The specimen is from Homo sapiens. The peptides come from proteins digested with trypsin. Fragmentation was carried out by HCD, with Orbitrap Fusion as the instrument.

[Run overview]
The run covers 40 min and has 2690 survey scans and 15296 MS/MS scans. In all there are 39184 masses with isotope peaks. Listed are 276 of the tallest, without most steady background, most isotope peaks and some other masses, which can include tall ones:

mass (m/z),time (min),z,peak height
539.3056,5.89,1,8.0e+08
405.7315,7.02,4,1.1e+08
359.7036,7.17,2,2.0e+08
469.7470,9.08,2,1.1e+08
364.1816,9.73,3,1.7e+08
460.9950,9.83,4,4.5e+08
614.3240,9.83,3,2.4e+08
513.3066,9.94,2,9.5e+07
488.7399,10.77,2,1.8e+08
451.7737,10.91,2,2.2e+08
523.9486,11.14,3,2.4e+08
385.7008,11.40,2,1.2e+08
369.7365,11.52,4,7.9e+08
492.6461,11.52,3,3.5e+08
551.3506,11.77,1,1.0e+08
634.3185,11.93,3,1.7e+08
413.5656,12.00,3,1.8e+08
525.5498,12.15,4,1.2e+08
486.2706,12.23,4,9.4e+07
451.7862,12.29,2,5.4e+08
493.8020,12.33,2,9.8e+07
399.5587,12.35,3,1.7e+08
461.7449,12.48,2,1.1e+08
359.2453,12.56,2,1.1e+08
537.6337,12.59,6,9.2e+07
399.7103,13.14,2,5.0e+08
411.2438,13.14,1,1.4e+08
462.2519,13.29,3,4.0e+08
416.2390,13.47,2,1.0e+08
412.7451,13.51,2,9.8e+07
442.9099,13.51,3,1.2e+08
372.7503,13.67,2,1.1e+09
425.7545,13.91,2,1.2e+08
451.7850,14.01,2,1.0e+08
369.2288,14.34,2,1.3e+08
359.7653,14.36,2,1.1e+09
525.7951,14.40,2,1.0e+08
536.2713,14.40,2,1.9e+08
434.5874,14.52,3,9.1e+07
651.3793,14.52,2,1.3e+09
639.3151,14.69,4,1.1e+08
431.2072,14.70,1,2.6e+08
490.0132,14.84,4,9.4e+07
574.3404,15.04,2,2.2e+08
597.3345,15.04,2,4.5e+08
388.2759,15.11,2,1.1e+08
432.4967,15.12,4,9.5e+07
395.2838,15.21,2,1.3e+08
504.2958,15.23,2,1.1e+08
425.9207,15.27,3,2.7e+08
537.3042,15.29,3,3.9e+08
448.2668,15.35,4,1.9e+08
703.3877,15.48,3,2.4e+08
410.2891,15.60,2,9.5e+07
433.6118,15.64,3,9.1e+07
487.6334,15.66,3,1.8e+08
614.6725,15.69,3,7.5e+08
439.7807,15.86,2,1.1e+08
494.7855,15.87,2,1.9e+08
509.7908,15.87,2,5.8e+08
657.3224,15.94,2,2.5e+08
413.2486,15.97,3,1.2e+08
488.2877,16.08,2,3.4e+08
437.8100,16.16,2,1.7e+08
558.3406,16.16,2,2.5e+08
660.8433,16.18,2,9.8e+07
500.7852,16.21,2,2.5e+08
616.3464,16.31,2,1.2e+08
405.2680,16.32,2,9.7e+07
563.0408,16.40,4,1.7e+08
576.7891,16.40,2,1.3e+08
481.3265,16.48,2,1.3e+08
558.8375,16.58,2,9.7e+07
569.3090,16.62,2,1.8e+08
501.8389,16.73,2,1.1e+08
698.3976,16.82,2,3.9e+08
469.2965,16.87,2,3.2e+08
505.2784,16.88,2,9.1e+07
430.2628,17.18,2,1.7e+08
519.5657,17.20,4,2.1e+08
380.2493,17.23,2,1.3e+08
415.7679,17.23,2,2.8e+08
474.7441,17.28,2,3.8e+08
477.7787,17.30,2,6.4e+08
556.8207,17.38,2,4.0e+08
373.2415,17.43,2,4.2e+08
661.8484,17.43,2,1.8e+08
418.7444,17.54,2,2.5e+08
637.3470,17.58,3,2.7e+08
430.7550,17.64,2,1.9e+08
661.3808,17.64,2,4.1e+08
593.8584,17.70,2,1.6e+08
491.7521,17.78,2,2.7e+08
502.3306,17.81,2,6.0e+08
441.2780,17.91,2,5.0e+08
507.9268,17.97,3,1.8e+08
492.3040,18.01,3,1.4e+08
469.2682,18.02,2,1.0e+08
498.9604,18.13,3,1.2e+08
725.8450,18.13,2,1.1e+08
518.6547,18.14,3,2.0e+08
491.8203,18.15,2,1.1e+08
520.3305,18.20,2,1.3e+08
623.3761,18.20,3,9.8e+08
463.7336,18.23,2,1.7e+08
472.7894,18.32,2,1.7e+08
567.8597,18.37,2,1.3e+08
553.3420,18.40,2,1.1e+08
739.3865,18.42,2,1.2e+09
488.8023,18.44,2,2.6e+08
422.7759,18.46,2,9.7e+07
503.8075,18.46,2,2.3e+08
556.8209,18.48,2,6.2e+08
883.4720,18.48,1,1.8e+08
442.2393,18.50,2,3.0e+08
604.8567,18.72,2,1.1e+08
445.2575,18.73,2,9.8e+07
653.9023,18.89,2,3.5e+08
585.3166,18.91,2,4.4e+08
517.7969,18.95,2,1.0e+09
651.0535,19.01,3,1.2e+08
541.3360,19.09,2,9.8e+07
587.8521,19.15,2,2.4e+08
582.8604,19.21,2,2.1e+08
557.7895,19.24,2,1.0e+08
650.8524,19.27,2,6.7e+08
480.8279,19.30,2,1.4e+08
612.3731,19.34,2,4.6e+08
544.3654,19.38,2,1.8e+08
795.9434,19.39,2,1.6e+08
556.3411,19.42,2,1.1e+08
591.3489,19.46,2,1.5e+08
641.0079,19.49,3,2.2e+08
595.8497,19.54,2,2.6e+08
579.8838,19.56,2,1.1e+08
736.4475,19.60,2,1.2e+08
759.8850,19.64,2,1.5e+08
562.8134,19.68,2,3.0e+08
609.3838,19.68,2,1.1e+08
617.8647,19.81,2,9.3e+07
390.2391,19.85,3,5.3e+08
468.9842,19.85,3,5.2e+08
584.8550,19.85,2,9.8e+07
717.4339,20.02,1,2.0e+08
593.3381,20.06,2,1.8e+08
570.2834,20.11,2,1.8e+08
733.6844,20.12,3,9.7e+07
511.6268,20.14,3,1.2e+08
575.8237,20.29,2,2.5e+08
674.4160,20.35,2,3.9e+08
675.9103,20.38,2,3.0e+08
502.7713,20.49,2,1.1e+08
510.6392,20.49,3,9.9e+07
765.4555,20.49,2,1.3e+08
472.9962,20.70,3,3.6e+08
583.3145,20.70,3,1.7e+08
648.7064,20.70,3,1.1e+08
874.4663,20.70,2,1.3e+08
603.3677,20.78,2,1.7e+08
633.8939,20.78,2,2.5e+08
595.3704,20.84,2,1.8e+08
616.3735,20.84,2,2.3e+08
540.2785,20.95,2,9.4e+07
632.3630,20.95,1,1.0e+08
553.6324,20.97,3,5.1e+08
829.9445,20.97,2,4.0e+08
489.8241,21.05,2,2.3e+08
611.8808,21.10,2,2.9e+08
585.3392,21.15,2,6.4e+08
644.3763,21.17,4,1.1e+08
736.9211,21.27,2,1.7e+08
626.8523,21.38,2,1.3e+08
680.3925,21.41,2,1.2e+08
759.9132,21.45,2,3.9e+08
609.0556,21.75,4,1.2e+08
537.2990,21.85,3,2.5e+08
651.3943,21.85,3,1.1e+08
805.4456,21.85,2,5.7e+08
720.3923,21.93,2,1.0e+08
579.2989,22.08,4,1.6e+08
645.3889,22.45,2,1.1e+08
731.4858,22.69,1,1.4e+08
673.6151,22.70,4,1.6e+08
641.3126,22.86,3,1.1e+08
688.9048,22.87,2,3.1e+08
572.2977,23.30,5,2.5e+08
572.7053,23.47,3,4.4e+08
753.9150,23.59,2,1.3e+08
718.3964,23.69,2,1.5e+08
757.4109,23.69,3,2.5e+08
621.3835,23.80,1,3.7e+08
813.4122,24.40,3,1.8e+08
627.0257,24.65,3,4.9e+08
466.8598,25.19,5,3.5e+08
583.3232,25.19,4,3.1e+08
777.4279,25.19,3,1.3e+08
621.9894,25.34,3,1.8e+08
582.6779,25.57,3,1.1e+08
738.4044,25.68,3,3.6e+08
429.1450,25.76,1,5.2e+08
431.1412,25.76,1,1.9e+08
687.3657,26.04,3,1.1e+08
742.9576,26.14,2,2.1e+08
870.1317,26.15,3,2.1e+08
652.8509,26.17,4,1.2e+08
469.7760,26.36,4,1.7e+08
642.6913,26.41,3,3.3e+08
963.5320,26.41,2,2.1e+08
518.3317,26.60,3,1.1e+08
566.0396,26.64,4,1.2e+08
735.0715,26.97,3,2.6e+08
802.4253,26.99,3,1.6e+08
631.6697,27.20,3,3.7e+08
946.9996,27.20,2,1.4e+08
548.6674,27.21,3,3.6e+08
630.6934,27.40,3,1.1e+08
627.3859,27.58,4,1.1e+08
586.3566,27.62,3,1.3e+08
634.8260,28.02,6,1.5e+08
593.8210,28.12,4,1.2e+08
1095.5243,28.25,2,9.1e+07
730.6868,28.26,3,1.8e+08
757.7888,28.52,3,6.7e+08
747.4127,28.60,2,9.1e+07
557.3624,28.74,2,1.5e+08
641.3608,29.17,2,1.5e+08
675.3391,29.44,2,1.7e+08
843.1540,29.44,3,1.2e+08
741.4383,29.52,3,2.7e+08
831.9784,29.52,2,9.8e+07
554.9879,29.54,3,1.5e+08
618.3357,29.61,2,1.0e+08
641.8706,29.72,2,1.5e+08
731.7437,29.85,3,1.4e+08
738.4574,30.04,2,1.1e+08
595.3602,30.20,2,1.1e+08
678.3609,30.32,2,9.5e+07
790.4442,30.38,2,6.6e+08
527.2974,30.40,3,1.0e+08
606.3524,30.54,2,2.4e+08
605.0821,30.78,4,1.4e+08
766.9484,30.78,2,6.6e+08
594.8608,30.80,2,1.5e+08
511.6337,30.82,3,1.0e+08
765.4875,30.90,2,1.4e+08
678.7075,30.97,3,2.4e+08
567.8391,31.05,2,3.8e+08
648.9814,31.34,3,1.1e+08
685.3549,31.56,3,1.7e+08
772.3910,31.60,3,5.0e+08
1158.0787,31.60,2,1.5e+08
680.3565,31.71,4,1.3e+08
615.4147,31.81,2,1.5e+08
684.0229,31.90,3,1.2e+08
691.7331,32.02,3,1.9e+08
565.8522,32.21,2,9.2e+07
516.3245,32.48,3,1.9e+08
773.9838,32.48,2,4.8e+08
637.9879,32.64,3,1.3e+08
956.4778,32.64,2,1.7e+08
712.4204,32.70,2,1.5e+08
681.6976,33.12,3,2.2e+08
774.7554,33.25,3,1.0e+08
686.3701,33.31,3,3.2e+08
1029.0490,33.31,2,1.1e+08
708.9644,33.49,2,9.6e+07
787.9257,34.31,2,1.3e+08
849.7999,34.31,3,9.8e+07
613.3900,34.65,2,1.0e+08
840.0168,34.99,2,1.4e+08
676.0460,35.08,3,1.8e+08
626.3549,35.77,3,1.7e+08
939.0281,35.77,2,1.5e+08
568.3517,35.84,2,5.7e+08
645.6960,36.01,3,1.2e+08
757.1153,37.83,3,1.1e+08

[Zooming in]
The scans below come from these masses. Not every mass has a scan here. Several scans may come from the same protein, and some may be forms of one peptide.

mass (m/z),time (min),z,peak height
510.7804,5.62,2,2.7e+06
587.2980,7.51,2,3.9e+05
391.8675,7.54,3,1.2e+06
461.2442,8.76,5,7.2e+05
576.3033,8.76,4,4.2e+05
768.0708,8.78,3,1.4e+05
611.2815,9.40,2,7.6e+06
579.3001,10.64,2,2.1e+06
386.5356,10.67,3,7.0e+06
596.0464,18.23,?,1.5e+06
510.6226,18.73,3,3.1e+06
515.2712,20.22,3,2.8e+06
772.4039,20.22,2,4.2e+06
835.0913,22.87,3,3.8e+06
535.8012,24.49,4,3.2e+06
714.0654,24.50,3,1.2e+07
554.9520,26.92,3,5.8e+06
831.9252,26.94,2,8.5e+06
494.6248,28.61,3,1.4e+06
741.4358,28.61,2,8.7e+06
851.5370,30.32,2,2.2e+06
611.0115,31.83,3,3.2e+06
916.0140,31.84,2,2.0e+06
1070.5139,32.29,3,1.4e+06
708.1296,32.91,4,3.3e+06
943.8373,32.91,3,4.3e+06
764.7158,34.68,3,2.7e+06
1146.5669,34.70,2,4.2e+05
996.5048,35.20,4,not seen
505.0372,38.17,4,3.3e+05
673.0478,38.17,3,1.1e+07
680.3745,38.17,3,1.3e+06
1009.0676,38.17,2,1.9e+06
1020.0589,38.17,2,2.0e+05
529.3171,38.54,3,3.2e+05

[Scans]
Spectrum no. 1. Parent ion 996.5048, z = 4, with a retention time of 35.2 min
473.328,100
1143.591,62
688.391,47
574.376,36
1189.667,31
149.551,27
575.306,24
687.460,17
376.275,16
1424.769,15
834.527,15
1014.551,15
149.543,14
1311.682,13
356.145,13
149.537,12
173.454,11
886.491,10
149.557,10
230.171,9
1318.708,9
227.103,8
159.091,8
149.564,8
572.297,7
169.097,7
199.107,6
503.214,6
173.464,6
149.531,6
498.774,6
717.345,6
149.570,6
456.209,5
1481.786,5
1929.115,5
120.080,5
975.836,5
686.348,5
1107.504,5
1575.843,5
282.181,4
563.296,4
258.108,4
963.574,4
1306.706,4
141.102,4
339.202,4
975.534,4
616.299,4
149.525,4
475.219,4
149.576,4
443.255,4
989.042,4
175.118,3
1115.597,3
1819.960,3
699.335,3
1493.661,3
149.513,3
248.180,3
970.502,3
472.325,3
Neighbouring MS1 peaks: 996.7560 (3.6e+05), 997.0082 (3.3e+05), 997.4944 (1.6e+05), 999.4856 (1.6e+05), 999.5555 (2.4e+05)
Rank 1: [TMT6plex]-VMDLPTQEPALGTTC[Carbamidomethyl]YASGWGSIEPEEFLTPK[TMT6plex] (99%)
From: Prostate-specific antigen (KLK3, P07288)
Annotated peaks: {"imm. F": 120.080, "int PA-28": 141.102, "imm. W": 159.091, "int PA": 169.097, "int PT": 199.107, "int EP": 227.103, "cleaved tag": 230.171, "int QE": 258.108, "int PAL": 282.181, "int PALG": 339.202, "int EPE": 356.145, "y1": 376.275, "int PTQE": 456.209, "y2": 473.328, "int PEEF": 503.214, "y3": 574.376, "b3": 575.306, "int PEEFL": 616.299, "y4": 687.460, "b4": 688.391, "int PEEFLT": 717.345, "y5": 834.527, "b6": 886.491, "y6": 963.574, "b7": 1014.551, "a8": 1115.597, "b8": 1143.591, "y8": 1189.667, "b10": 1311.682, "y9": 1318.708, "b11": 1424.769, "b12": 1481.786, "y12": 1575.843}

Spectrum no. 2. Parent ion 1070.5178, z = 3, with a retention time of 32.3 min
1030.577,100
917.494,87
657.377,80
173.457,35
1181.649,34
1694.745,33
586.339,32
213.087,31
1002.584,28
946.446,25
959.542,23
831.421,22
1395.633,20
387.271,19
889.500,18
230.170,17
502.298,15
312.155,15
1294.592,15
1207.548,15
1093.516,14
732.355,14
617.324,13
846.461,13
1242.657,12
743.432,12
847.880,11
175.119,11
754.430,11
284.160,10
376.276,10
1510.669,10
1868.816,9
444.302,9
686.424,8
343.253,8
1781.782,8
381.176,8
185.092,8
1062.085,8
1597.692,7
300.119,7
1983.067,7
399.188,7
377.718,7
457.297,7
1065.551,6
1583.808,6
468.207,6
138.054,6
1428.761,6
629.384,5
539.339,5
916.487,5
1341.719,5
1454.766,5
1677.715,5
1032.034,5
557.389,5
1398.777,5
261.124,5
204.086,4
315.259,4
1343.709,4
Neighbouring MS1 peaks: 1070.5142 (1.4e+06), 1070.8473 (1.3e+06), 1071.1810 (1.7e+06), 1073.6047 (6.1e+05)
Rank 1: [TMT6plex]-NLEAPYIPDVSSPSDTSNFDVDDDVLR (98%)
From: Serine/threonine-protein kinase MRCK beta (CDC42BPB, Q9Y5S2)
Annotated peaks: {"y1": 175.119, "int SP": 185.092, "int PD": 213.087, "cleaved tag": 230.170, "int PY": 261.124, "int PSD": 300.119, "int PDV": 312.155, "y3": 387.271, "int PDVS": 399.188, "b2": 457.297, "y4": 502.298, "b3": 586.339, "y5": 617.324, "a4": 629.384, "b4": 657.377, "y6": 732.355, "b5": 754.430, "y7": 831.421, "y15^2": 847.880, "a6": 889.500, "b6": 917.494, "y8": 946.446, "a7": 1002.584, "b7": 1030.577, "y9": 1093.516, "y10": 1207.548, "b9": 1242.657, "y11": 1294.592, "b10": 1341.719, "y12": 1395.633, "b11": 1428.761, "y13": 1510.669, "y14": 1597.692, "y15-17": 1677.715, "y15": 1694.745, "y16": 1781.782, "y17": 1868.816}

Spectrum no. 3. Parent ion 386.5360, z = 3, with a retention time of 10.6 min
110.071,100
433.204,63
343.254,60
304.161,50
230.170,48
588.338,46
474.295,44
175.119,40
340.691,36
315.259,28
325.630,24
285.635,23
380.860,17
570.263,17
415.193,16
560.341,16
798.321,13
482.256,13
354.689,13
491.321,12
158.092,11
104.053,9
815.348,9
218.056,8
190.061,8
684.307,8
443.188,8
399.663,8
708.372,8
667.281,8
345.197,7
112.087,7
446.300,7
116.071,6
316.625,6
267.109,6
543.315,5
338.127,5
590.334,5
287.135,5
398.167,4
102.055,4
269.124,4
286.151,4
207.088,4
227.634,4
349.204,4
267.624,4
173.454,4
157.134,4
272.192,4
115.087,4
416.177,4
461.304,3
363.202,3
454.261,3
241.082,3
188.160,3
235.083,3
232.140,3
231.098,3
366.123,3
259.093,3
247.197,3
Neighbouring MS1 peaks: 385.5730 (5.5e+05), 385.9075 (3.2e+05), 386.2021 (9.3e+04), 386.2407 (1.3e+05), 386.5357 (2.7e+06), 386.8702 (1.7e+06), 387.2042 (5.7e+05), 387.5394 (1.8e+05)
Rank 1: [TMT6plex]-IMNHEER (99%)
From: Serine/threonine-protein kinase MRCK beta (CDC42BPB, Q9Y5S2)
Annotated peaks: {"imm. E": 102.055, "imm. M": 104.053, "imm. H": 110.071, "imm. R-17": 112.087, "y1-17": 158.092, "y1": 175.119, "cleaved tag": 230.170, "int EE-28": 231.098, "int EE-18": 241.082, "int EE": 259.093, "int HE": 267.109, "y4^2": 285.635, "y2-18": 286.151, "y2-17": 287.135, "y2": 304.161, "a1": 315.259, "b1": 343.254, "b4-17^2": 354.689, "b4^2": 363.202, "p-17^3": 380.860, "y6-17^2": 399.663, "y3-18": 415.193, "y3-17": 416.177, "y3": 433.204, "a2": 446.300, "b2": 474.295, "a3": 560.341, "y4": 570.263, "b3": 588.338, "y5-17": 667.281, "y5": 684.307, "b4-17": 708.372, "y6-17": 798.321, "y6": 815.348}

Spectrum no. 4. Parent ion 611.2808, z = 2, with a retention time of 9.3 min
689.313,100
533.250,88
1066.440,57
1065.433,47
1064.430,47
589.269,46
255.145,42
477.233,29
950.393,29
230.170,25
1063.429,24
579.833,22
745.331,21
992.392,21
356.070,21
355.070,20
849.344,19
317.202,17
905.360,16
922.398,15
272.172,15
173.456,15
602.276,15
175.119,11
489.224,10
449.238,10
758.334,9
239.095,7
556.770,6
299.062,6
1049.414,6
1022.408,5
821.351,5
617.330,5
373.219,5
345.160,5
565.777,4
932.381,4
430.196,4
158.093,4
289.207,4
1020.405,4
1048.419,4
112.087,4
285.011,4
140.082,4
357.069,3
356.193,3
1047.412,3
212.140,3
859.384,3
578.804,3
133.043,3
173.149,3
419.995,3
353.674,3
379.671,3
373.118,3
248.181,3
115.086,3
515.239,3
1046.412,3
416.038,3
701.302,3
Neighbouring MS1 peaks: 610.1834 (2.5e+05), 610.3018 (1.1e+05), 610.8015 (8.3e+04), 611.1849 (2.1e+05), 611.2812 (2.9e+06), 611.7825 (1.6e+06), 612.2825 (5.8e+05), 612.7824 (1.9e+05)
Rank 1: [TMT6plex]-SC[Carbamidomethyl]PDC[Carbamidomethyl]TPR (99%)
From: Sperm-associated microtubule inner protein 4 (SPMIP4, Q8N865)
Annotated peaks: {"imm. R-17": 112.087, "imm. C(cam)": 133.043, "y1-17": 158.093, "y1": 175.119, "cleaved tag": 230.170, "y2-17": 255.145, "y2": 272.172, "a1": 289.207, "b1": 317.202, "y3-17": 356.193, "int C[Carbamidomethyl]PD": 373.118, "y3": 373.219, "a2": 449.238, "b2": 477.233, "y4-18": 515.239, "y4": 533.250, "p-18^2": 602.276, "b4": 689.313, "y6": 745.331, "a5": 821.351, "b5": 849.344, "y7": 905.360, "a6": 922.398, "b6-18": 932.381, "b6": 950.393}

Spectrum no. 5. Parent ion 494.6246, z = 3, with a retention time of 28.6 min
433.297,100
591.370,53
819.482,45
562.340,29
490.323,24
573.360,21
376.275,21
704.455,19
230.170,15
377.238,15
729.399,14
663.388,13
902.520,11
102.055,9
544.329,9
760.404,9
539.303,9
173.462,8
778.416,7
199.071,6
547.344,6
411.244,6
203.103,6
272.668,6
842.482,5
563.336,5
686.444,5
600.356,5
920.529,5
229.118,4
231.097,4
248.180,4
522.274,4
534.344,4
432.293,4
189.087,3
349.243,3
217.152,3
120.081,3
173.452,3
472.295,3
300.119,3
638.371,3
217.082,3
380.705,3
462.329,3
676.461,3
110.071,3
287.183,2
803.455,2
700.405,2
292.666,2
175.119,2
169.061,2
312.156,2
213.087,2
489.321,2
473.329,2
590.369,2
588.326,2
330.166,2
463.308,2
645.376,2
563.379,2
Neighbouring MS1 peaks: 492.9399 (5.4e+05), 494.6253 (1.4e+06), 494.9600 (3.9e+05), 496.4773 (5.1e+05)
Rank 1: [TMT6plex]-FLTLDTEGK[TMT6plex] (99%)
From: Ciliogenesis-associated TTC17-interacting protein (CATIP, Q7Z7H3)
Annotated peaks: {"imm. E": 102.055, "imm. F": 120.081, "int DT-28": 189.087, "int DT-18": 199.071, "int TE-28": 203.103, "int TE-18": 213.087, "int DT": 217.082, "y2^2": 217.152, "int LD": 229.118, "cleaved tag": 230.170, "int TE": 231.097, "y3-18^2": 272.668, "int TLD-18": 312.156, "int TLD": 330.166, "a1": 349.243, "y1": 376.275, "b1": 377.238, "y5-18^2": 380.705, "y2": 433.297, "a2": 462.329, "b2": 490.323, "y3-18": 544.329, "y3": 562.340, "a3": 563.379, "b3-18": 573.360, "b3": 591.370, "y4-18": 645.376, "y4": 663.388, "a4": 676.461, "b4-18": 686.444, "b4": 704.455, "y5-18": 760.404, "y5": 778.416, "b5": 819.482, "b6-18": 902.520, "b6": 920.529}

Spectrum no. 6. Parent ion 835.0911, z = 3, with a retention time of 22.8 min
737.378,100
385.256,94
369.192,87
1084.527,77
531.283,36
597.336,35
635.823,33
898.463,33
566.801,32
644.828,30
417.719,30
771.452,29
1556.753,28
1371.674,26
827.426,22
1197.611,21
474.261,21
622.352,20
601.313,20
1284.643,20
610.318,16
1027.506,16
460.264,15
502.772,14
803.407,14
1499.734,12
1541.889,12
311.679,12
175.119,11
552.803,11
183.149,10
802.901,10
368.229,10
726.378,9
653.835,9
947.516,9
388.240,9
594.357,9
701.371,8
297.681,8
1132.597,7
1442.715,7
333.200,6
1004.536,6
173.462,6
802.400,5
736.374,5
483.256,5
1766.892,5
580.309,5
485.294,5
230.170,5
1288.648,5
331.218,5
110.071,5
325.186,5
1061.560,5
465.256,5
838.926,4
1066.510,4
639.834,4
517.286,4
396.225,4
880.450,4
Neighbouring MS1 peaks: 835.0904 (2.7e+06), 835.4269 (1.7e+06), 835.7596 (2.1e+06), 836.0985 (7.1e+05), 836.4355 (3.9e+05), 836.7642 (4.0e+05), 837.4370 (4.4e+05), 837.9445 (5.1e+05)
Rank 1: [TMT6plex]-TGPHDPLGGASSLGEATEPDPLR (99%)
From: Carboxypeptidase Z (CPZ, Q66K79)
Annotated peaks: {"imm. H": 110.071, "y1": 175.119, "cleaved tag": 230.170, "b4^2": 311.679, "int PLGG": 325.186, "b1": 331.218, "y3-17": 368.229, "b5^2": 369.192, "y3": 385.256, "b2": 388.240, "int PLGGA": 396.225, "b6^2": 417.719, "b7-18^2": 465.256, "b7^2": 474.261, "y4-17": 483.256, "b3": 485.294, "b8^2": 502.772, "b9^2": 531.283, "b10^2": 566.801, "y5-17": 580.309, "a4": 594.357, "y5": 597.336, "b11-18^2": 601.313, "b11^2": 610.318, "b4": 622.352, "b12-18^2": 644.828, "b12^2": 653.835, "b13-18^2": 701.371, "y6": 726.378, "b5": 737.378, "b15^2": 803.407, "y7": 827.426, "b16^2": 838.926, "y8-18": 880.450, "y8": 898.463, "b7": 947.516, "b8": 1004.536, "y9": 1027.506, "b9": 1061.560, "y10-18": 1066.510, "y10": 1084.527, "b10": 1132.597, "y11": 1197.611, "y12": 1284.643, "b12-18": 1288.648, "y13": 1371.674, "y14": 1442.715, "y15": 1499.734, "y16": 1556.753, "y18": 1766.892}

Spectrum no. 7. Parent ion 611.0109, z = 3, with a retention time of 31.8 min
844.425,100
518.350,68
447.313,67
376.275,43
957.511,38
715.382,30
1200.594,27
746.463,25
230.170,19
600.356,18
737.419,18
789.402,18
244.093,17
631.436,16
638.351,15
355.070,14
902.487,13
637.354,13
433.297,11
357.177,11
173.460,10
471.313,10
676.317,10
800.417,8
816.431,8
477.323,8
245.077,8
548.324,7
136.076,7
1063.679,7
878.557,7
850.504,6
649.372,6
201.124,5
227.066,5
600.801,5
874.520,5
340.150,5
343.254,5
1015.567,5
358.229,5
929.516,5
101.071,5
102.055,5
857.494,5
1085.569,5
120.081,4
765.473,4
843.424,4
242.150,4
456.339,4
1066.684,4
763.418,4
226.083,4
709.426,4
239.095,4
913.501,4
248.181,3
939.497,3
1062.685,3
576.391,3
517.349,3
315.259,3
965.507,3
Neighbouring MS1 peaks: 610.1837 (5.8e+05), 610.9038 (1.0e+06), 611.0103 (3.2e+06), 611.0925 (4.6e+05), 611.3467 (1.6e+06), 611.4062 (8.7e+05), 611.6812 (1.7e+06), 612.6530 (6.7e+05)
Rank 1: [TMT6plex]-QLEDELQDLAAK[TMT6plex] (99%)
From: Serine/threonine-protein kinase MRCK beta (CDC42BPB, Q9Y5S2)
Annotated peaks: {"imm. Q": 101.071, "imm. E": 102.055, "int ED-18": 227.066, "cleaved tag": 230.170, "int LQ": 242.150, "int QD": 244.093, "int ED": 245.077, "int LQD": 357.177, "b1": 358.229, "y1": 376.275, "y2": 447.313, "b2": 471.313, "y3": 518.350, "b3": 600.356, "y4": 631.436, "b4": 715.382, "y5": 746.463, "a5": 816.431, "b5": 844.425, "y6-17": 857.494, "y6": 874.520, "a6": 929.516, "b6-18": 939.497, "b6": 957.511, "b7": 1085.569, "b8": 1200.594}

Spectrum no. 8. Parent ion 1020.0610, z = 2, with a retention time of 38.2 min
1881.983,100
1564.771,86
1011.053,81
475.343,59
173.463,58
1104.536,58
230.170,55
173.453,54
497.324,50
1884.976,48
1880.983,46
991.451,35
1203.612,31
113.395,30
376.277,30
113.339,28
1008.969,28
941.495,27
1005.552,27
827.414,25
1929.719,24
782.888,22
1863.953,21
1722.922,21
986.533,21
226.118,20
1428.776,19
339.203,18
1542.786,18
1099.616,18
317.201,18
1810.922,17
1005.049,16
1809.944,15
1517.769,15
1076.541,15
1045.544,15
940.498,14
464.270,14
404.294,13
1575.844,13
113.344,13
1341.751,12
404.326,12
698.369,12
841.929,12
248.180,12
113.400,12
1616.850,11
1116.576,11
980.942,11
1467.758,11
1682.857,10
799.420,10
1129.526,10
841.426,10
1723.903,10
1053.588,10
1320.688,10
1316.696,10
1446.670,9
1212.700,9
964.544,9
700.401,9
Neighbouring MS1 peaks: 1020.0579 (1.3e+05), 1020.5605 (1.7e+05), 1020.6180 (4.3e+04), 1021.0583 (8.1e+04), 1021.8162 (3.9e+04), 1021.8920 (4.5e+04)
Rank 1: [TMT6plex]-SFFSEIISSISDVK[TMT6plex] with a sodium ion in place of a proton (+21.982 Da) (unlocalised) (90%)
From: Serine/threonine-protein phosphatase 2A 55 kDa regulatory subunit B delta isoform (PPP2R2D, Q66LE6) (or a close relative)
Annotated peaks: {"cleaved tag": 230.170, "b1": 317.201, "y1": 376.277, "b2": 464.270, "y2": 475.343, "b4": 698.369, "a5": 799.420, "b5": 827.414, "b6": 940.498, "y7": 986.533, "p-18^2": 1011.053, "b7": 1053.588, "y8": 1099.616, "y9": 1212.700, "y10": 1341.751, "y11": 1428.776, "b12": 1564.771, "y12": 1575.844, "y13": 1722.922}

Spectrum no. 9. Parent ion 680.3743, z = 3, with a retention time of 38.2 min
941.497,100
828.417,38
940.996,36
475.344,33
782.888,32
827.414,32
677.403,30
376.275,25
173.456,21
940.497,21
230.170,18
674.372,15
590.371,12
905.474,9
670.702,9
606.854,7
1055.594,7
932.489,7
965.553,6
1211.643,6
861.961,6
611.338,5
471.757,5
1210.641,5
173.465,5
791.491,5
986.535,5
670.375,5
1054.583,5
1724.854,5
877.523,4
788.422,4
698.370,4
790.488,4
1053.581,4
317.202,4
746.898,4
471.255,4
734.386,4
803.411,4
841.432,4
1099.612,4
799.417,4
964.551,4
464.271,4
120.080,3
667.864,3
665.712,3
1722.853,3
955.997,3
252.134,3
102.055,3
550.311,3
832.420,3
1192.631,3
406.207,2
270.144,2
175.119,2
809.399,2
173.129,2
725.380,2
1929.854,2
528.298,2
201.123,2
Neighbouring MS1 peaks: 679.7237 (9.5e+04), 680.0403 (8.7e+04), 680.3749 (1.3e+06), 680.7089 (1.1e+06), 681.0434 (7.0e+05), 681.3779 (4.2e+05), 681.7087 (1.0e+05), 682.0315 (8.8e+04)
Same neutral mass and time as scan 8, whose b2, b4, b5, b6, b7, y2, y7 and y8 are here too. So it is probably the same peptide, although on its own this scan gives no match.
Rank 1: unknown

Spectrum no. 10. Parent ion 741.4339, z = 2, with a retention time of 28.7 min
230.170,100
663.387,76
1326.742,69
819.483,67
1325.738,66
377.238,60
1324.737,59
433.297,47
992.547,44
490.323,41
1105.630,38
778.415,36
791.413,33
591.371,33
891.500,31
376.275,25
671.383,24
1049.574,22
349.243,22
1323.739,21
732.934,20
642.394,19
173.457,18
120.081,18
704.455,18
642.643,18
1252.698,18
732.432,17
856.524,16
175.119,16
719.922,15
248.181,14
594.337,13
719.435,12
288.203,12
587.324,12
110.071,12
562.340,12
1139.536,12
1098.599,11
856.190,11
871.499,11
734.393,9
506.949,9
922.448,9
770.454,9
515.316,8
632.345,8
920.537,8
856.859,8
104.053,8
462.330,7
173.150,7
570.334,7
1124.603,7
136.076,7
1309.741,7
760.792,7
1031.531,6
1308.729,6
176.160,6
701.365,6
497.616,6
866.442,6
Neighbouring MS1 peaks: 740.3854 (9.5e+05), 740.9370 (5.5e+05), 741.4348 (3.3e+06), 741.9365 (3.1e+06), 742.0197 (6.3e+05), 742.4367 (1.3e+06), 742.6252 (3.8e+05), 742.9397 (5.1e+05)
Same neutral mass as scan 5, at another charge and at about the same time. The peaks in common include scan 5's b4, b5, b6, y1, y2, y3, y4 and y5.
Rank 1: [TMT6plex]-FLTLDTEGK[TMT6plex] (99%)
From: Ciliogenesis-associated TTC17-interacting protein (CATIP, Q7Z7H3)
Annotated peaks: {"imm. F": 120.081, "cleaved tag": 230.170, "a1": 349.243, "y1": 376.275, "b1": 377.238, "y2": 433.297, "a2": 462.330, "b2": 490.323, "y3": 562.340, "b3": 591.371, "y4": 663.387, "b4": 704.455, "p-18^2": 732.432, "p-18^2 isotope": 732.934, "y5": 778.415, "b5": 819.483, "y6": 891.500, "b6": 920.537, "y7": 992.547, "b7": 1049.574, "y8": 1105.630}

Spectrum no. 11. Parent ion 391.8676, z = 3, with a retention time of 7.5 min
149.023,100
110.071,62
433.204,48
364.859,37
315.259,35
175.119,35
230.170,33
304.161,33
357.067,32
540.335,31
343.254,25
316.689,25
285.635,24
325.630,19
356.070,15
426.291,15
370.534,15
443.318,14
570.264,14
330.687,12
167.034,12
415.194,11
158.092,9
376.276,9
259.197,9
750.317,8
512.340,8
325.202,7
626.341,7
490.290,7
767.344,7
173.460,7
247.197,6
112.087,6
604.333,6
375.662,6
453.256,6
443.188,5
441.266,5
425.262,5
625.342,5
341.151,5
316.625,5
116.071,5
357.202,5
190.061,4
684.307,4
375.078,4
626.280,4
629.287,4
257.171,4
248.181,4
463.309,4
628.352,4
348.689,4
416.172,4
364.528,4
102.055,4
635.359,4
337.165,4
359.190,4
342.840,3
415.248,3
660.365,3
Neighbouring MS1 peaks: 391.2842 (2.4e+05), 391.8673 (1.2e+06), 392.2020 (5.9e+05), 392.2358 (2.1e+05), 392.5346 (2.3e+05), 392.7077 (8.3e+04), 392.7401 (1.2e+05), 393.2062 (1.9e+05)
Compared with scan 3, the neutral mass is about 15.99 Da heavier. The peaks in common include scan 3's b1, y1, y2, y3, y4, y4^2 and y5. Shifted by that mass: that scan's b2 to 490.290, b3 to 604.333.
Rank 1: [TMT6plex]-IM[Oxidation]NHEER (99%)
From: Serine/threonine-protein kinase MRCK beta (CDC42BPB, Q9Y5S2)
Annotated peaks: {"imm. E": 102.055, "imm. H": 110.071, "imm. R-17": 112.087, "y1-17": 158.092, "y1": 175.119, "cleaved tag": 230.170, "y4^2": 285.635, "y2": 304.161, "a1": 315.259, "b1": 343.254, "p-64^3": 370.534, "y3-18": 415.194, "y6^2": 416.172, "b2-64": 426.291, "y3": 433.204, "b2": 490.290, "b3-64": 540.335, "y4": 570.264, "b3": 604.333, "y5": 684.307, "y6-64": 767.344}

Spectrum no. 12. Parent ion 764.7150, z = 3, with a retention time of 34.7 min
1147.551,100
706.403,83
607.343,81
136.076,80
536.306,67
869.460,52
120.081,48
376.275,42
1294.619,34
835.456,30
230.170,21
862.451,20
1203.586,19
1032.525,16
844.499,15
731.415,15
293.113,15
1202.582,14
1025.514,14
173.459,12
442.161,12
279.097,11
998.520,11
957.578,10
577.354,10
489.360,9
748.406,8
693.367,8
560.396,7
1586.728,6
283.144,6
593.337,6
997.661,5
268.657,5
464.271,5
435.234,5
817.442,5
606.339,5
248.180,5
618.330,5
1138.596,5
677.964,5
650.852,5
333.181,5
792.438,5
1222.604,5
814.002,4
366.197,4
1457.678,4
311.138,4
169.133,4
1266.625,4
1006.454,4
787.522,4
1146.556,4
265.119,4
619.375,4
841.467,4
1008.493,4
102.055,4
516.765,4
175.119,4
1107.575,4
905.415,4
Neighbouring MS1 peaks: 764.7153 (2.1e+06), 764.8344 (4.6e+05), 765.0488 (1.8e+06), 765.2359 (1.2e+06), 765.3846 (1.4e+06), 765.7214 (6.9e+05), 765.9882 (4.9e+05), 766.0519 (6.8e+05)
Rank 1: [TMT6plex]-SFLEYYDFYEVAC[Carbamidomethyl]K[TMT6plex] (99%)
From: Ubiquitin-conjugating enzyme E2 Z (UBE2Z, Q9H832)
Annotated peaks: {"imm. E": 102.055, "imm. F": 120.081, "imm. Y": 136.076, "cleaved tag": 230.170, "int EY-28": 265.119, "y2^2": 268.657, "int YD": 279.097, "int FY-28": 283.144, "int EY": 293.113, "int FY": 311.138, "y1": 376.275, "int YYD": 442.161, "b2": 464.271, "y2": 536.306, "b3": 577.354, "y3": 607.343, "b4": 706.403, "y5-18": 817.442, "y5": 835.456, "a5": 841.467, "b5": 869.460, "y6": 998.520, "b6": 1032.525, "b7": 1147.551, "a8": 1266.625, "b8": 1294.619, "b9": 1457.678, "b10": 1586.728}

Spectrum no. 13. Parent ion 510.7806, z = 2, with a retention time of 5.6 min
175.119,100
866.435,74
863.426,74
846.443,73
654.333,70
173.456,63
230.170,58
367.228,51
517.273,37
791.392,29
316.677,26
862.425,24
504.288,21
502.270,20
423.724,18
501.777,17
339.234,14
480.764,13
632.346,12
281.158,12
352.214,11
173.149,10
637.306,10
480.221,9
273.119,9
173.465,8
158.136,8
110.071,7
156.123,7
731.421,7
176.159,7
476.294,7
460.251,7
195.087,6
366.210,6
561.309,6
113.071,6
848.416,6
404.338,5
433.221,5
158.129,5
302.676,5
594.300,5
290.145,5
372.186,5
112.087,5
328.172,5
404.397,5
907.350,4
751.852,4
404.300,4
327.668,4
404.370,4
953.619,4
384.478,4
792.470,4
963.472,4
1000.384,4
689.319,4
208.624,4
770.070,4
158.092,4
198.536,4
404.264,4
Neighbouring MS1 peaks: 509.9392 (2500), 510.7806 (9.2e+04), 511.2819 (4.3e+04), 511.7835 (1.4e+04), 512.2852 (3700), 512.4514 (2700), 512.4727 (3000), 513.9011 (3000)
Rank 1: [TMT6plex]-HHGAVDR (99%)
From: Receptor expression-enhancing protein 6 (REEP6, Q96HR9)
Annotated peaks: {"imm. H": 110.071, "imm. R-17": 112.087, "y1-17": 158.092, "y1": 175.119, "int HG": 195.087, "cleaved tag": 230.170, "y2-17": 273.119, "y2": 290.145, "b4^2": 316.677, "y6^2": 327.668, "a1": 339.234, "b5^2": 366.210, "b1": 367.228, "y3-17": 372.186, "b6^2": 423.724, "y4": 460.251, "a2": 476.294, "p-18^2": 501.777, "p-17^2": 502.270, "b2": 504.288, "y5": 517.273, "b3": 561.309, "b4": 632.346, "y6-17": 637.306, "y6": 654.333, "b5": 731.421, "b6": 846.443}

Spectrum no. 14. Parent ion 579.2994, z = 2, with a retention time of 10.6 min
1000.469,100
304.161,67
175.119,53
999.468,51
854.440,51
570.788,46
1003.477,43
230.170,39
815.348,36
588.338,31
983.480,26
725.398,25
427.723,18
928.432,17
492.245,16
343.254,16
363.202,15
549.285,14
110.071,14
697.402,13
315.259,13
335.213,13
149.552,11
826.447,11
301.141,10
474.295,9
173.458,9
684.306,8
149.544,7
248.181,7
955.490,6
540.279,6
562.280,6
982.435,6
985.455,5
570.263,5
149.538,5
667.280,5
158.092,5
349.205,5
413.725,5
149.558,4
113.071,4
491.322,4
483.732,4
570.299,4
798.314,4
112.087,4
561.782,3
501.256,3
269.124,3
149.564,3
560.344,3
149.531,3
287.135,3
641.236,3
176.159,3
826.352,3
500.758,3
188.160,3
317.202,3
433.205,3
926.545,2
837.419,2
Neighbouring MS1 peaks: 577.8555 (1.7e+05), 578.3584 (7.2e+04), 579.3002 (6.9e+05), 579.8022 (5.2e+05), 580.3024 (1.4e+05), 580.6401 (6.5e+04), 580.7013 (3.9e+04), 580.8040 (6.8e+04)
Same neutral mass as scan 3, at another charge and at about the same time. Shared peaks include scan 3's b3, b4^2, y1, y2, y3, y4, y5 and y6.
Rank 1: [TMT6plex]-IMNHEER (99%)
From: Serine/threonine-protein kinase MRCK beta (CDC42BPB, Q9Y5S2)
Annotated peaks: {"imm. H": 110.071, "imm. R-17": 112.087, "y1-17": 158.092, "y1": 175.119, "cleaved tag": 230.170, "y2-17": 287.135, "y2": 304.161, "a1": 315.259, "b1": 343.254, "b4^2": 363.202, "b5^2": 427.723, "y3": 433.205, "b2": 474.295, "b6-17^2": 483.732, "b6^2": 492.245, "a3": 560.344, "y4": 570.263, "p-18^2": 570.299, "p-17^2": 570.788, "b3": 588.338, "y5-17": 667.280, "y5": 684.306, "a4": 697.402, "b4": 725.398, "y6-17": 798.314, "y6": 815.348, "a5": 826.447, "b5-17": 837.419, "b5": 854.440, "a6": 955.490, "b6": 983.480}

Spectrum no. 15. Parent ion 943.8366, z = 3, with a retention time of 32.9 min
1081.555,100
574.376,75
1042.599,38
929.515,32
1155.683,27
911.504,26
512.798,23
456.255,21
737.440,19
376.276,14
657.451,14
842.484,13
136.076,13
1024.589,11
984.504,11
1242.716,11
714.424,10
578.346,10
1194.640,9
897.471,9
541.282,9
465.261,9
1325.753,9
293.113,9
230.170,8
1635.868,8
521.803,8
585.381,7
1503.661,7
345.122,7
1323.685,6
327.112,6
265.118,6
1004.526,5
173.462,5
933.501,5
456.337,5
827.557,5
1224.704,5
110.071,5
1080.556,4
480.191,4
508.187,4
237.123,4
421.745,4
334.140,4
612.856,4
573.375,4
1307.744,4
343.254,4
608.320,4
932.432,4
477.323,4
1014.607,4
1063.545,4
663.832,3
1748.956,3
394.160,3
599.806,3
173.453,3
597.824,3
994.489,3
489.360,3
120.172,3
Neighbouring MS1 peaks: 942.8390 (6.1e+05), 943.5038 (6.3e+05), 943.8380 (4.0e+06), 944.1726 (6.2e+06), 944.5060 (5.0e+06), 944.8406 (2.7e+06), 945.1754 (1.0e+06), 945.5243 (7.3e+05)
Rank 1: [TMT6plex]-IIEEQSLLSTYELPSC[Carbamidomethyl]YPTK[TMT6plex] (99%)
From: Sperm-associated microtubule inner protein 4 (SPMIP4, Q8N865)
Annotated peaks: {"imm. Y": 136.076, "cleaved tag": 230.170, "int TY-28": 237.123, "int TY": 265.118, "int YE": 293.113, "int PSC[Carbamidomethyl]-18": 327.112, "b1": 343.254, "int PSC[Carbamidomethyl]": 345.122, "y1": 376.276, "int TYE": 394.160, "b2": 456.337, "y2": 477.323, "int PSC[Carbamidomethyl]Y": 508.187, "y7^2": 541.282, "y3": 574.376, "b3": 585.381, "y8^2": 597.824, "b4": 714.424, "y4": 737.440, "b5": 842.484, "y5": 897.471, "b6-18": 911.504, "b6": 929.515, "y6": 984.504, "a7": 1014.607, "b7-18": 1024.589, "b7": 1042.599, "y7-18": 1063.545, "y7": 1081.555, "b8": 1155.683, "y8": 1194.640, "b9-18": 1224.704, "b9": 1242.716, "y9": 1323.685, "b10-18": 1325.753, "b12": 1635.868, "b13": 1748.956}

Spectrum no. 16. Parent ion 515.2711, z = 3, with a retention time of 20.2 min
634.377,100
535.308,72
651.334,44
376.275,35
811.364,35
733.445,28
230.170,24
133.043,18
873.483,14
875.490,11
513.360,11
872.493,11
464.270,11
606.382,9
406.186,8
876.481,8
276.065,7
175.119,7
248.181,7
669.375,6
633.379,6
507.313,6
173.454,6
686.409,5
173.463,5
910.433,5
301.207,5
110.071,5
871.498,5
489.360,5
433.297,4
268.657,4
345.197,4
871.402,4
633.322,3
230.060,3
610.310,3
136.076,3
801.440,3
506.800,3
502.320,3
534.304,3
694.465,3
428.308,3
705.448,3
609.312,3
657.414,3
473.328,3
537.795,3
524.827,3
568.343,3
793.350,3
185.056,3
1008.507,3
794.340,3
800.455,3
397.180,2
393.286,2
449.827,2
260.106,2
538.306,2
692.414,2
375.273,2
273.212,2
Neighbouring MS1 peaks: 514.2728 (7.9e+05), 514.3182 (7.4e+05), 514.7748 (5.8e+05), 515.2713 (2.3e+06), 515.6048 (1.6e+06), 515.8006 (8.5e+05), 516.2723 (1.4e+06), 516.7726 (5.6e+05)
Rank 1: [TMT6plex]-AYAVVC[Carbamidomethyl]DC[Carbamidomethyl]K[TMT6plex] (99%)
From: Serine/threonine-protein kinase MRCK beta (CDC42BPB, Q9Y5S2)
Annotated peaks: {"imm. C(cam)": 133.043, "imm. Y": 136.076, "cleaved tag": 230.170, "int VC[Carbamidomethyl]": 260.106, "y2^2": 268.657, "a1": 273.212, "int C[Carbamidomethyl]D": 276.065, "b1": 301.207, "y1": 376.275, "y4-18^2": 397.180, "y4^2": 406.186, "b2": 464.270, "a3": 507.313, "b3": 535.308, "a4": 606.382, "y3-18": 633.322, "b4": 634.377, "y3": 651.334, "a5": 705.448, "b5": 733.445, "y4-18": 793.350, "y4-17": 794.340, "y4": 811.364, "y5": 910.433, "b7": 1008.507}

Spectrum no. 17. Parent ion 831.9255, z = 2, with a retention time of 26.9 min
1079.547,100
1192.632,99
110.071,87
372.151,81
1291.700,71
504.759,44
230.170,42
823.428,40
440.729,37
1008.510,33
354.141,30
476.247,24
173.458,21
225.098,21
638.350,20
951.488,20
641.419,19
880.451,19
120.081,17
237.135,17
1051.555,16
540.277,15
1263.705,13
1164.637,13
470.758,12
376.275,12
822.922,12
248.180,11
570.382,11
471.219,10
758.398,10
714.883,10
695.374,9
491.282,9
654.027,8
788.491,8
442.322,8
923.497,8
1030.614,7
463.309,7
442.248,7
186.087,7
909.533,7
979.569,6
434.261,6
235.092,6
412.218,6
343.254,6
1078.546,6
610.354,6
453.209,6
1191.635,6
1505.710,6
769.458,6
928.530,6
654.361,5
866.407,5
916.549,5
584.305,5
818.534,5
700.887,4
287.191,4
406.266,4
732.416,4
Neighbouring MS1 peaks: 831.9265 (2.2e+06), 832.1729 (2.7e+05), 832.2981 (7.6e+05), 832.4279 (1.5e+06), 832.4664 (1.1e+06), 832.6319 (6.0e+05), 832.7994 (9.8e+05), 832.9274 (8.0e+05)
Rank 1: [TMT6plex]-GFGFGQGAGALVHSE (99%)
From: Cysteine and glycine-rich protein 1 (CSRP1, P21291)
Annotated peaks: {"imm. H": 110.071, "imm. F": 120.081, "int GQ": 186.087, "int HS": 225.098, "cleaved tag": 230.170, "y2": 235.092, "int VH": 237.135, "b1": 287.191, "y3-18": 354.141, "y3": 372.151, "a2": 406.266, "b2": 434.261, "y4-18": 453.209, "y4": 471.219, "b3": 491.282, "y5": 584.305, "a4": 610.354, "b4": 638.350, "b5": 695.374, "b13^2": 714.883, "b14^2": 758.398, "p-18^2": 822.922, "b6": 823.428, "b7": 880.451, "a8": 923.497, "b8": 951.488, "b9": 1008.510, "a10": 1051.555, "b10": 1079.547, "a11": 1164.637, "b11": 1192.632, "a12": 1263.705, "b12": 1291.700}

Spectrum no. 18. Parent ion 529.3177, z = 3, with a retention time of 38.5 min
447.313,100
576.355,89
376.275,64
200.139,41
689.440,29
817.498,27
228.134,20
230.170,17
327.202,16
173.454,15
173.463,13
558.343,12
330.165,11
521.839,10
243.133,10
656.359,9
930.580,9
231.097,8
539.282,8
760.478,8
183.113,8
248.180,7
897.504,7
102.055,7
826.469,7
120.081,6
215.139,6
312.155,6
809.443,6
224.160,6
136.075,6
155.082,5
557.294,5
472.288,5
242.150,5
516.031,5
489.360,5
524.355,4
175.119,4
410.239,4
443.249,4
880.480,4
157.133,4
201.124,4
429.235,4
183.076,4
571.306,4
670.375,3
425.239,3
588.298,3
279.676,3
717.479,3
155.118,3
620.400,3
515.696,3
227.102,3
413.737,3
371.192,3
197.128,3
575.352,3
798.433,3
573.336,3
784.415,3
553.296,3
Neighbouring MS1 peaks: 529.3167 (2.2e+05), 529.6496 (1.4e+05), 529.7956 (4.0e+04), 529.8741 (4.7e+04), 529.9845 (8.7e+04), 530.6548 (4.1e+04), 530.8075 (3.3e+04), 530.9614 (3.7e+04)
Rank 1: NLVTEVLGALEAK[TMT6plex] (99%)
From: Receptor expression-enhancing protein 6 (REEP6, Q96HR9)
Annotated peaks: {"imm. E": 102.055, "int VT-18": 183.113, "a2": 200.139, "int VT": 201.124, "int LE-28": 215.139, "y2^2": 224.160, "b2": 228.134, "cleaved tag": 230.170, "int TE": 231.097, "int LGA": 242.150, "int LE": 243.133, "y3-18^2": 279.676, "int VTE-18": 312.155, "b3": 327.202, "int VTE": 330.165, "int GALE": 371.192, "y1": 376.275, "b4-18": 410.239, "int VTEV": 429.235, "int LVTE": 443.249, "y2": 447.313, "b5-18": 539.282, "b5": 557.294, "y3-18": 558.343, "y3": 576.355, "b6": 656.359, "y4": 689.440, "y5": 760.478, "b8-17": 809.443, "y6": 817.498, "b8": 826.469, "b9-17": 880.480, "b9": 897.504, "y7": 930.580}

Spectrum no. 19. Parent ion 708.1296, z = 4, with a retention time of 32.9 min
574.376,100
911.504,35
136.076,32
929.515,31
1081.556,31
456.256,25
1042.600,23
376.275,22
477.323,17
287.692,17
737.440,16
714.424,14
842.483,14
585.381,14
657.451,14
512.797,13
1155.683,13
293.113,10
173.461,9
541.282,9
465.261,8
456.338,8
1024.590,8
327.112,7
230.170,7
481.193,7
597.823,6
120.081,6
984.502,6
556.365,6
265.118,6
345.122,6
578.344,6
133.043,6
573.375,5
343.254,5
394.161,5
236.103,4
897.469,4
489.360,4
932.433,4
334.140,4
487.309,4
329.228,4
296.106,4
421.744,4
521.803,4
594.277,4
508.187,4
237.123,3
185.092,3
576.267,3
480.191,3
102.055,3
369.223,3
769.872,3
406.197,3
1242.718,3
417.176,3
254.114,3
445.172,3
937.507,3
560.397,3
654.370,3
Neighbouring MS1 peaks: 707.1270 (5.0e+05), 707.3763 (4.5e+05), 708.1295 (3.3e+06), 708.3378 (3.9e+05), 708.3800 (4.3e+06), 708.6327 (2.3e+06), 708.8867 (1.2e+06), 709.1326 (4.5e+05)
Same neutral mass as scan 15, at another charge and at about the same time. The peaks in common include scan 15's y2, y3, y4, y5, y6, y7, y7^2 and y8^2.
Rank 1: [TMT6plex]-IIEEQSLLSTYELPSC[Carbamidomethyl]YPTK[TMT6plex] (99%)
From: Sperm-associated microtubule inner protein 4 (SPMIP4, Q8N865)
Annotated peaks: {"imm. E": 102.055, "imm. C(cam)": 133.043, "imm. Y": 136.076, "int PS": 185.092, "cleaved tag": 230.170, "int TY-28": 237.123, "int TY": 265.118, "y3^2": 287.692, "int YE": 293.113, "int PSC[Carbamidomethyl]-18": 327.112, "b1": 343.254, "int PSC[Carbamidomethyl]": 345.122, "y4^2": 369.223, "y1": 376.275, "int TYE": 394.161, "int YEL": 406.197, "b2": 456.338, "y2": 477.323, "int STYE": 481.193, "int PSC[Carbamidomethyl]Y": 508.187, "y7^2": 541.282, "y3-18": 556.365, "y3": 574.376, "b3": 585.381, "y8^2": 597.823, "b4": 714.424, "y4": 737.440, "b5": 842.483, "y5": 897.469, "b6-18": 911.504, "b6": 929.515, "y6": 984.502, "b7-18": 1024.590, "b7": 1042.600, "y7": 1081.556, "b8": 1155.683, "b9": 1242.718}

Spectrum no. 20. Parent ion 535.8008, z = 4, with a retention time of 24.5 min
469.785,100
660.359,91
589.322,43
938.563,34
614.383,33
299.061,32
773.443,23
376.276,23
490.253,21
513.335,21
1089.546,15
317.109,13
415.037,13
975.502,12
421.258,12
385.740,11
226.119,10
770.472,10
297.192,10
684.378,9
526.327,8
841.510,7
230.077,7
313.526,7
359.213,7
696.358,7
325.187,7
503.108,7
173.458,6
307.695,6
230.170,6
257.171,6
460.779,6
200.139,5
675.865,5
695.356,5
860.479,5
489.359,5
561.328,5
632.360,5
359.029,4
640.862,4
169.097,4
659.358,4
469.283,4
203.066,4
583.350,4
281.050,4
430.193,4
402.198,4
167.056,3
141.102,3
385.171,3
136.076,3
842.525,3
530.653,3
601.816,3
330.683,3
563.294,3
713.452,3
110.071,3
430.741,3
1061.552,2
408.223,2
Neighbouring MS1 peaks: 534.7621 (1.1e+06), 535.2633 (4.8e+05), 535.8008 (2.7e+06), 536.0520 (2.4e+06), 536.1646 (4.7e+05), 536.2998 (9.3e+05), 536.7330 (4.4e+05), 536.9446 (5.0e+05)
Rank 1: [TMT6plex]-EMVALSDNIPAGVTHK[TMT6plex] (99%)
From: Sperm-associated microtubule inner protein 4 (SPMIP4, Q8N865)
Annotated peaks: {"imm. H": 110.071, "int PA-28": 141.102, "int PA": 169.097, "int SD": 203.066, "int PAG": 226.119, "int DN": 230.077, "cleaved tag": 230.170, "y2^2": 257.171, "y3^2": 307.695, "y7^3": 313.526, "int SDN": 317.109, "int NIP": 325.187, "b1": 359.213, "y1": 376.276, "y5^2": 385.740, "y6^2": 421.258, "int LSDN": 430.193, "y7-18^2": 460.779, "y7^2": 469.785, "b2": 490.253, "y2": 513.335, "y8^2": 526.327, "a3": 561.328, "int PAGVTH": 563.294, "y9^2": 583.350, "b3": 589.322, "y3": 614.383, "a4": 632.360, "y10^2": 640.862, "b4": 660.359, "y11-17^2": 675.865, "y11^2": 684.378, "y4": 713.452, "y5": 770.472, "b5": 773.443, "y6": 841.510, "b6": 860.479, "y7": 938.563, "b7": 975.502, "a8": 1061.552, "b8": 1089.546}

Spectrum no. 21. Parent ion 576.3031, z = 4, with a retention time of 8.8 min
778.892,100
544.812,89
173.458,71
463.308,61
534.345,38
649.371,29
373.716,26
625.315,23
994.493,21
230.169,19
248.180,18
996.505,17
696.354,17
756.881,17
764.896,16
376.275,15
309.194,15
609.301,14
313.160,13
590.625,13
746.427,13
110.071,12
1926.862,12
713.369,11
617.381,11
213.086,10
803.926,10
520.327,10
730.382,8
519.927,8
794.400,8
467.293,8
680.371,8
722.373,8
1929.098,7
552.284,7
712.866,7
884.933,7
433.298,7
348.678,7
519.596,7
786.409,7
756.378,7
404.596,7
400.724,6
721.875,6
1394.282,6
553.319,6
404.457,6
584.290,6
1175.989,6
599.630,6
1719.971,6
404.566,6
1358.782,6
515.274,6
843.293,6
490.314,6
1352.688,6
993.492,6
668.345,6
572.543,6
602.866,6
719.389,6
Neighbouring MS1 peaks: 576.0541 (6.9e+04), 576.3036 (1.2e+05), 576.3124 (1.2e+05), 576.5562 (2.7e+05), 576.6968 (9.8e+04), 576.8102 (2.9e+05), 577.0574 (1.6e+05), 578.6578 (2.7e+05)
Rank 1: [TMT6plex]-HEEAPGHRPTTNPN[Deamidated]ASK[TMT6plex] (99%)
From: Cysteine and glycine-rich protein 1 (CSRP1, P21291)
Annotated peaks: {"imm. H": 110.071, "int PN[Deamidated]": 213.086, "cleaved tag": 230.169, "b3^2": 313.160, "b4^2": 348.678, "y5^2": 373.716, "y1": 376.275, "y2": 463.308, "b12^3": 519.596, "b12^3 isotope": 519.927, "y3": 534.345, "b3": 625.315, "y4": 649.371, "b4": 696.354, "b11-18^2": 712.866, "b11-18^2 isotope": 713.369, "b11^2": 721.875, "b11^2 isotope": 722.373, "y5": 746.427, "b12^2": 778.892, "y13^2": 803.926, "b14^2": 884.933}

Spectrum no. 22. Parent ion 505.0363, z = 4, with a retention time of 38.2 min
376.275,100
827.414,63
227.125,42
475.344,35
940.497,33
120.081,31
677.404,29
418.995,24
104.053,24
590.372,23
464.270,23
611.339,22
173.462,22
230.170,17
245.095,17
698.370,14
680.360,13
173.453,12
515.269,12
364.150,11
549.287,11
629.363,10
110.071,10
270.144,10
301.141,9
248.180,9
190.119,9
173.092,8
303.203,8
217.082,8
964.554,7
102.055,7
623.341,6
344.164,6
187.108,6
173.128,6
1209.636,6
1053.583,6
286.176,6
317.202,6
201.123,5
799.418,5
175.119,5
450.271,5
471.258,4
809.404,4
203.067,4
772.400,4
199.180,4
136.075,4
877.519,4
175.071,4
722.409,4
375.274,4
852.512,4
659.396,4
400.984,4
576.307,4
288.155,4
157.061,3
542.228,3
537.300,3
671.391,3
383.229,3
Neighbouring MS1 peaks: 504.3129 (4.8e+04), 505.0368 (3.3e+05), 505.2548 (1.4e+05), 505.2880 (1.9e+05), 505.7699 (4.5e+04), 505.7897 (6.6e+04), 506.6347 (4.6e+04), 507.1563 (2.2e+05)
Relative to scan 8, the neutral mass is about 21.99 Da lighter. Shared peaks include scan 8's b1, b2, b4, b5, b6, b7, y1 and y2. Moved by the same mass: scan 8's y7 to 964.554.
Rank 1: [TMT6plex]-SFFSEIISSISDVK[TMT6plex] (99%)
From: Serine/threonine-protein phosphatase 2A 55 kDa regulatory subunit B delta isoform (PPP2R2D, Q66LE6) (or a close relative)
Annotated peaks: {"imm. E": 102.055, "imm. F": 120.081, "int SS-18": 157.061, "int IS-28": 173.128, "int SS": 175.071, "int IS": 201.123, "int SD": 203.067, "int SE": 217.082, "cleaved tag": 230.170, "int ISS-18": 270.144, "int ISS": 288.155, "b1": 317.202, "int FSE": 364.150, "y1": 376.275, "b2": 464.270, "y2": 475.344, "y3": 590.372, "b3": 611.339, "y4-18": 659.396, "y4": 677.404, "b4-18": 680.360, "b4": 698.370, "a5": 799.418, "b5-18": 809.404, "b5": 827.414, "y6": 877.519, "b6": 940.497, "y7": 964.554, "b7": 1053.583, "b9-18": 1209.636}

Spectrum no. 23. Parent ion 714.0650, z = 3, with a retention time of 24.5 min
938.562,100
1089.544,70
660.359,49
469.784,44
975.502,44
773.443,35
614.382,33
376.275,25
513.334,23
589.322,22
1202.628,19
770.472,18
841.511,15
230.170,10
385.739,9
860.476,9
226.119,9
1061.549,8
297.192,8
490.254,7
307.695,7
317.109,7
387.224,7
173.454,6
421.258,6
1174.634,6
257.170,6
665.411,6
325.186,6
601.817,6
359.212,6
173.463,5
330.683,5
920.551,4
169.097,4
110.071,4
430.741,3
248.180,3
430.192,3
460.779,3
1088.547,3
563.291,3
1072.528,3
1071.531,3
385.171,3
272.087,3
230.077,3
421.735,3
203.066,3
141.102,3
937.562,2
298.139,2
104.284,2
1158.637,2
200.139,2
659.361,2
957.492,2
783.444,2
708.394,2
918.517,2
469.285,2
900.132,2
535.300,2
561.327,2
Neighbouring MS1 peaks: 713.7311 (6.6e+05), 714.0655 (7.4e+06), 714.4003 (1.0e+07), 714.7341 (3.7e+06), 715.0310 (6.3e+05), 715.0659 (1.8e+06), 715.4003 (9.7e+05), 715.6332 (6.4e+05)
Same neutral mass as scan 20, at another charge and at about the same time. Shared peaks include scan 20's y3, y3^2, y5, y5^2, y6, y6^2, y7 and y7^2.
Rank 1: [TMT6plex]-EMVALSDNIPAGVTHK[TMT6plex] (99%)
From: Sperm-associated microtubule inner protein 4 (SPMIP4, Q8N865)
Annotated peaks: {"imm. H": 110.071, "int PA-28": 141.102, "int PA": 169.097, "int SD": 203.066, "int PAG": 226.119, "int DN": 230.077, "cleaved tag": 230.170, "y2^2": 257.170, "y3^2": 307.695, "int SDN": 317.109, "int NIP": 325.186, "b1": 359.212, "y1": 376.275, "y5^2": 385.739, "y6^2": 421.258, "int LSDN": 430.192, "y7-18^2": 460.779, "y7^2": 469.784, "b2": 490.254, "y2": 513.334, "a3": 561.327, "int PAGVTH": 563.291, "b3": 589.322, "y3": 614.382, "b4": 660.359, "p-17^3": 708.394, "y5": 770.472, "b5": 773.443, "y6": 841.511, "b6": 860.476, "y7-18": 920.551, "y7": 938.562, "b7-18": 957.492, "b7": 975.502, "a8": 1061.549, "b8-18": 1071.531, "b8-18 isotope": 1072.528, "b8": 1089.544, "a9": 1174.634, "b9": 1202.628}

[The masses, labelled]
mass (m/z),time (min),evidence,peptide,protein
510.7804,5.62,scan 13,[TMT6plex]-HHGAVDR,REEP6
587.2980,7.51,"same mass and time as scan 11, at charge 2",[TMT6plex]-IM[Oxidation]NHEER,CDC42BPB
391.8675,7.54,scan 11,[TMT6plex]-IM[Oxidation]NHEER,CDC42BPB
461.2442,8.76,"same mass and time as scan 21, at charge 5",[TMT6plex]-HEEAPGHRPTTNPN[Deamidated]ASK[TMT6plex],CSRP1
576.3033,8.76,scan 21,[TMT6plex]-HEEAPGHRPTTNPN[Deamidated]ASK[TMT6plex],CSRP1
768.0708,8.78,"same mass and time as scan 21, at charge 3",[TMT6plex]-HEEAPGHRPTTNPN[Deamidated]ASK[TMT6plex],CSRP1
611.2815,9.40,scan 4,[TMT6plex]-SC[Carbamidomethyl]PDC[Carbamidomethyl]TPR,SPMIP4
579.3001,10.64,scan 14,[TMT6plex]-IMNHEER,CDC42BPB
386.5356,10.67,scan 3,[TMT6plex]-IMNHEER,CDC42BPB
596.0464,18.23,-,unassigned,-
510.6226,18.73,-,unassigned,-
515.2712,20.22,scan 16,[TMT6plex]-AYAVVC[Carbamidomethyl]DC[Carbamidomethyl]K[TMT6plex],CDC42BPB
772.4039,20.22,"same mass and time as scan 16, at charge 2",[TMT6plex]-AYAVVC[Carbamidomethyl]DC[Carbamidomethyl]K[TMT6plex],CDC42BPB
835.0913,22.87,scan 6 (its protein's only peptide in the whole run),[TMT6plex]-TGPHDPLGGASSLGEATEPDPLR,CPZ (rests on one peptide)
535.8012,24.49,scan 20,[TMT6plex]-EMVALSDNIPAGVTHK[TMT6plex],SPMIP4
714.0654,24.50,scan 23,[TMT6plex]-EMVALSDNIPAGVTHK[TMT6plex],SPMIP4
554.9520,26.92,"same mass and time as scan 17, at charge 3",[TMT6plex]-GFGFGQGAGALVHSE,CSRP1
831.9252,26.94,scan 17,[TMT6plex]-GFGFGQGAGALVHSE,CSRP1
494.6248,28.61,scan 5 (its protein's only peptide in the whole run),[TMT6plex]-FLTLDTEGK[TMT6plex],CATIP (rests on one peptide)
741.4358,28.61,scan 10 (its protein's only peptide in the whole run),[TMT6plex]-FLTLDTEGK[TMT6plex],CATIP (rests on one peptide)
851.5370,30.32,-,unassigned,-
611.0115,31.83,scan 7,[TMT6plex]-QLEDELQDLAAK[TMT6plex],CDC42BPB
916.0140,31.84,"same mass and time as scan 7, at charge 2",[TMT6plex]-QLEDELQDLAAK[TMT6plex],CDC42BPB
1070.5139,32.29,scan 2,[TMT6plex]-NLEAPYIPDVSSPSDTSNFDVDDDVLR,CDC42BPB
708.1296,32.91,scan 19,[TMT6plex]-IIEEQSLLSTYELPSC[Carbamidomethyl]YPTK[TMT6plex],SPMIP4
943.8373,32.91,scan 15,[TMT6plex]-IIEEQSLLSTYELPSC[Carbamidomethyl]YPTK[TMT6plex],SPMIP4
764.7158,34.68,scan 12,[TMT6plex]-SFLEYYDFYEVAC[Carbamidomethyl]K[TMT6plex],UBE2Z
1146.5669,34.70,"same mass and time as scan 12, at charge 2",[TMT6plex]-SFLEYYDFYEVAC[Carbamidomethyl]K[TMT6plex],UBE2Z
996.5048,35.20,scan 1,[TMT6plex]-VMDLPTQEPALGTTC[Carbamidomethyl]YASGWGSIEPEEFLTPK[TMT6plex],KLK3
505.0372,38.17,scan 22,[TMT6plex]-SFFSEIISSISDVK[TMT6plex],PPP2R2D (or a close relative)
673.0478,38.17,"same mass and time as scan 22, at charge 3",[TMT6plex]-SFFSEIISSISDVK[TMT6plex],PPP2R2D (or a close relative)
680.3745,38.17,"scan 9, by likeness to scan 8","[TMT6plex]-SFFSEIISSISDVK[TMT6plex], carrying a sodium ion in place of a proton (+21.982 Da) at an undetermined site",PPP2R2D (or a close relative)
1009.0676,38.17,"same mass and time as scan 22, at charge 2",[TMT6plex]-SFFSEIISSISDVK[TMT6plex],PPP2R2D (or a close relative)
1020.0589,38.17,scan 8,[TMT6plex]-SFFSEIISSISDVK[TMT6plex] + a sodium ion in place of a proton (+21.982 Da) (site open),PPP2R2D (or a close relative)
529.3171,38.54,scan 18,NLVTEVLGALEAK[TMT6plex],REEP6

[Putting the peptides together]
- Scans 2, 3, 7, 11, 14 and 16: 4 peptides of Serine/threonine-protein kinase MRCK beta (CDC42BPB, Q9Y5S2). These scans cover residues 293-299, 352-378, 796-807 and 1117-1125 of its 1711 residues.
- Scans 4, 15, 19, 20 and 23: 3 peptides of Sperm-associated microtubule inner protein 4 (SPMIP4, Q8N865). These scans cover residues 355-362, 376-391 and 399-418 of its 590 residues.
- Scans 13 and 18: 2 peptides of Receptor expression-enhancing protein 6 (REEP6, Q96HR9). These scans cover residues 16-28 and 147-153 of its 211 residues.
- Scans 17 and 21: 2 peptides of Cysteine and glycine-rich protein 1 (CSRP1, P21291). These scans cover residues 92-108 and 179-193 of its 193 residues.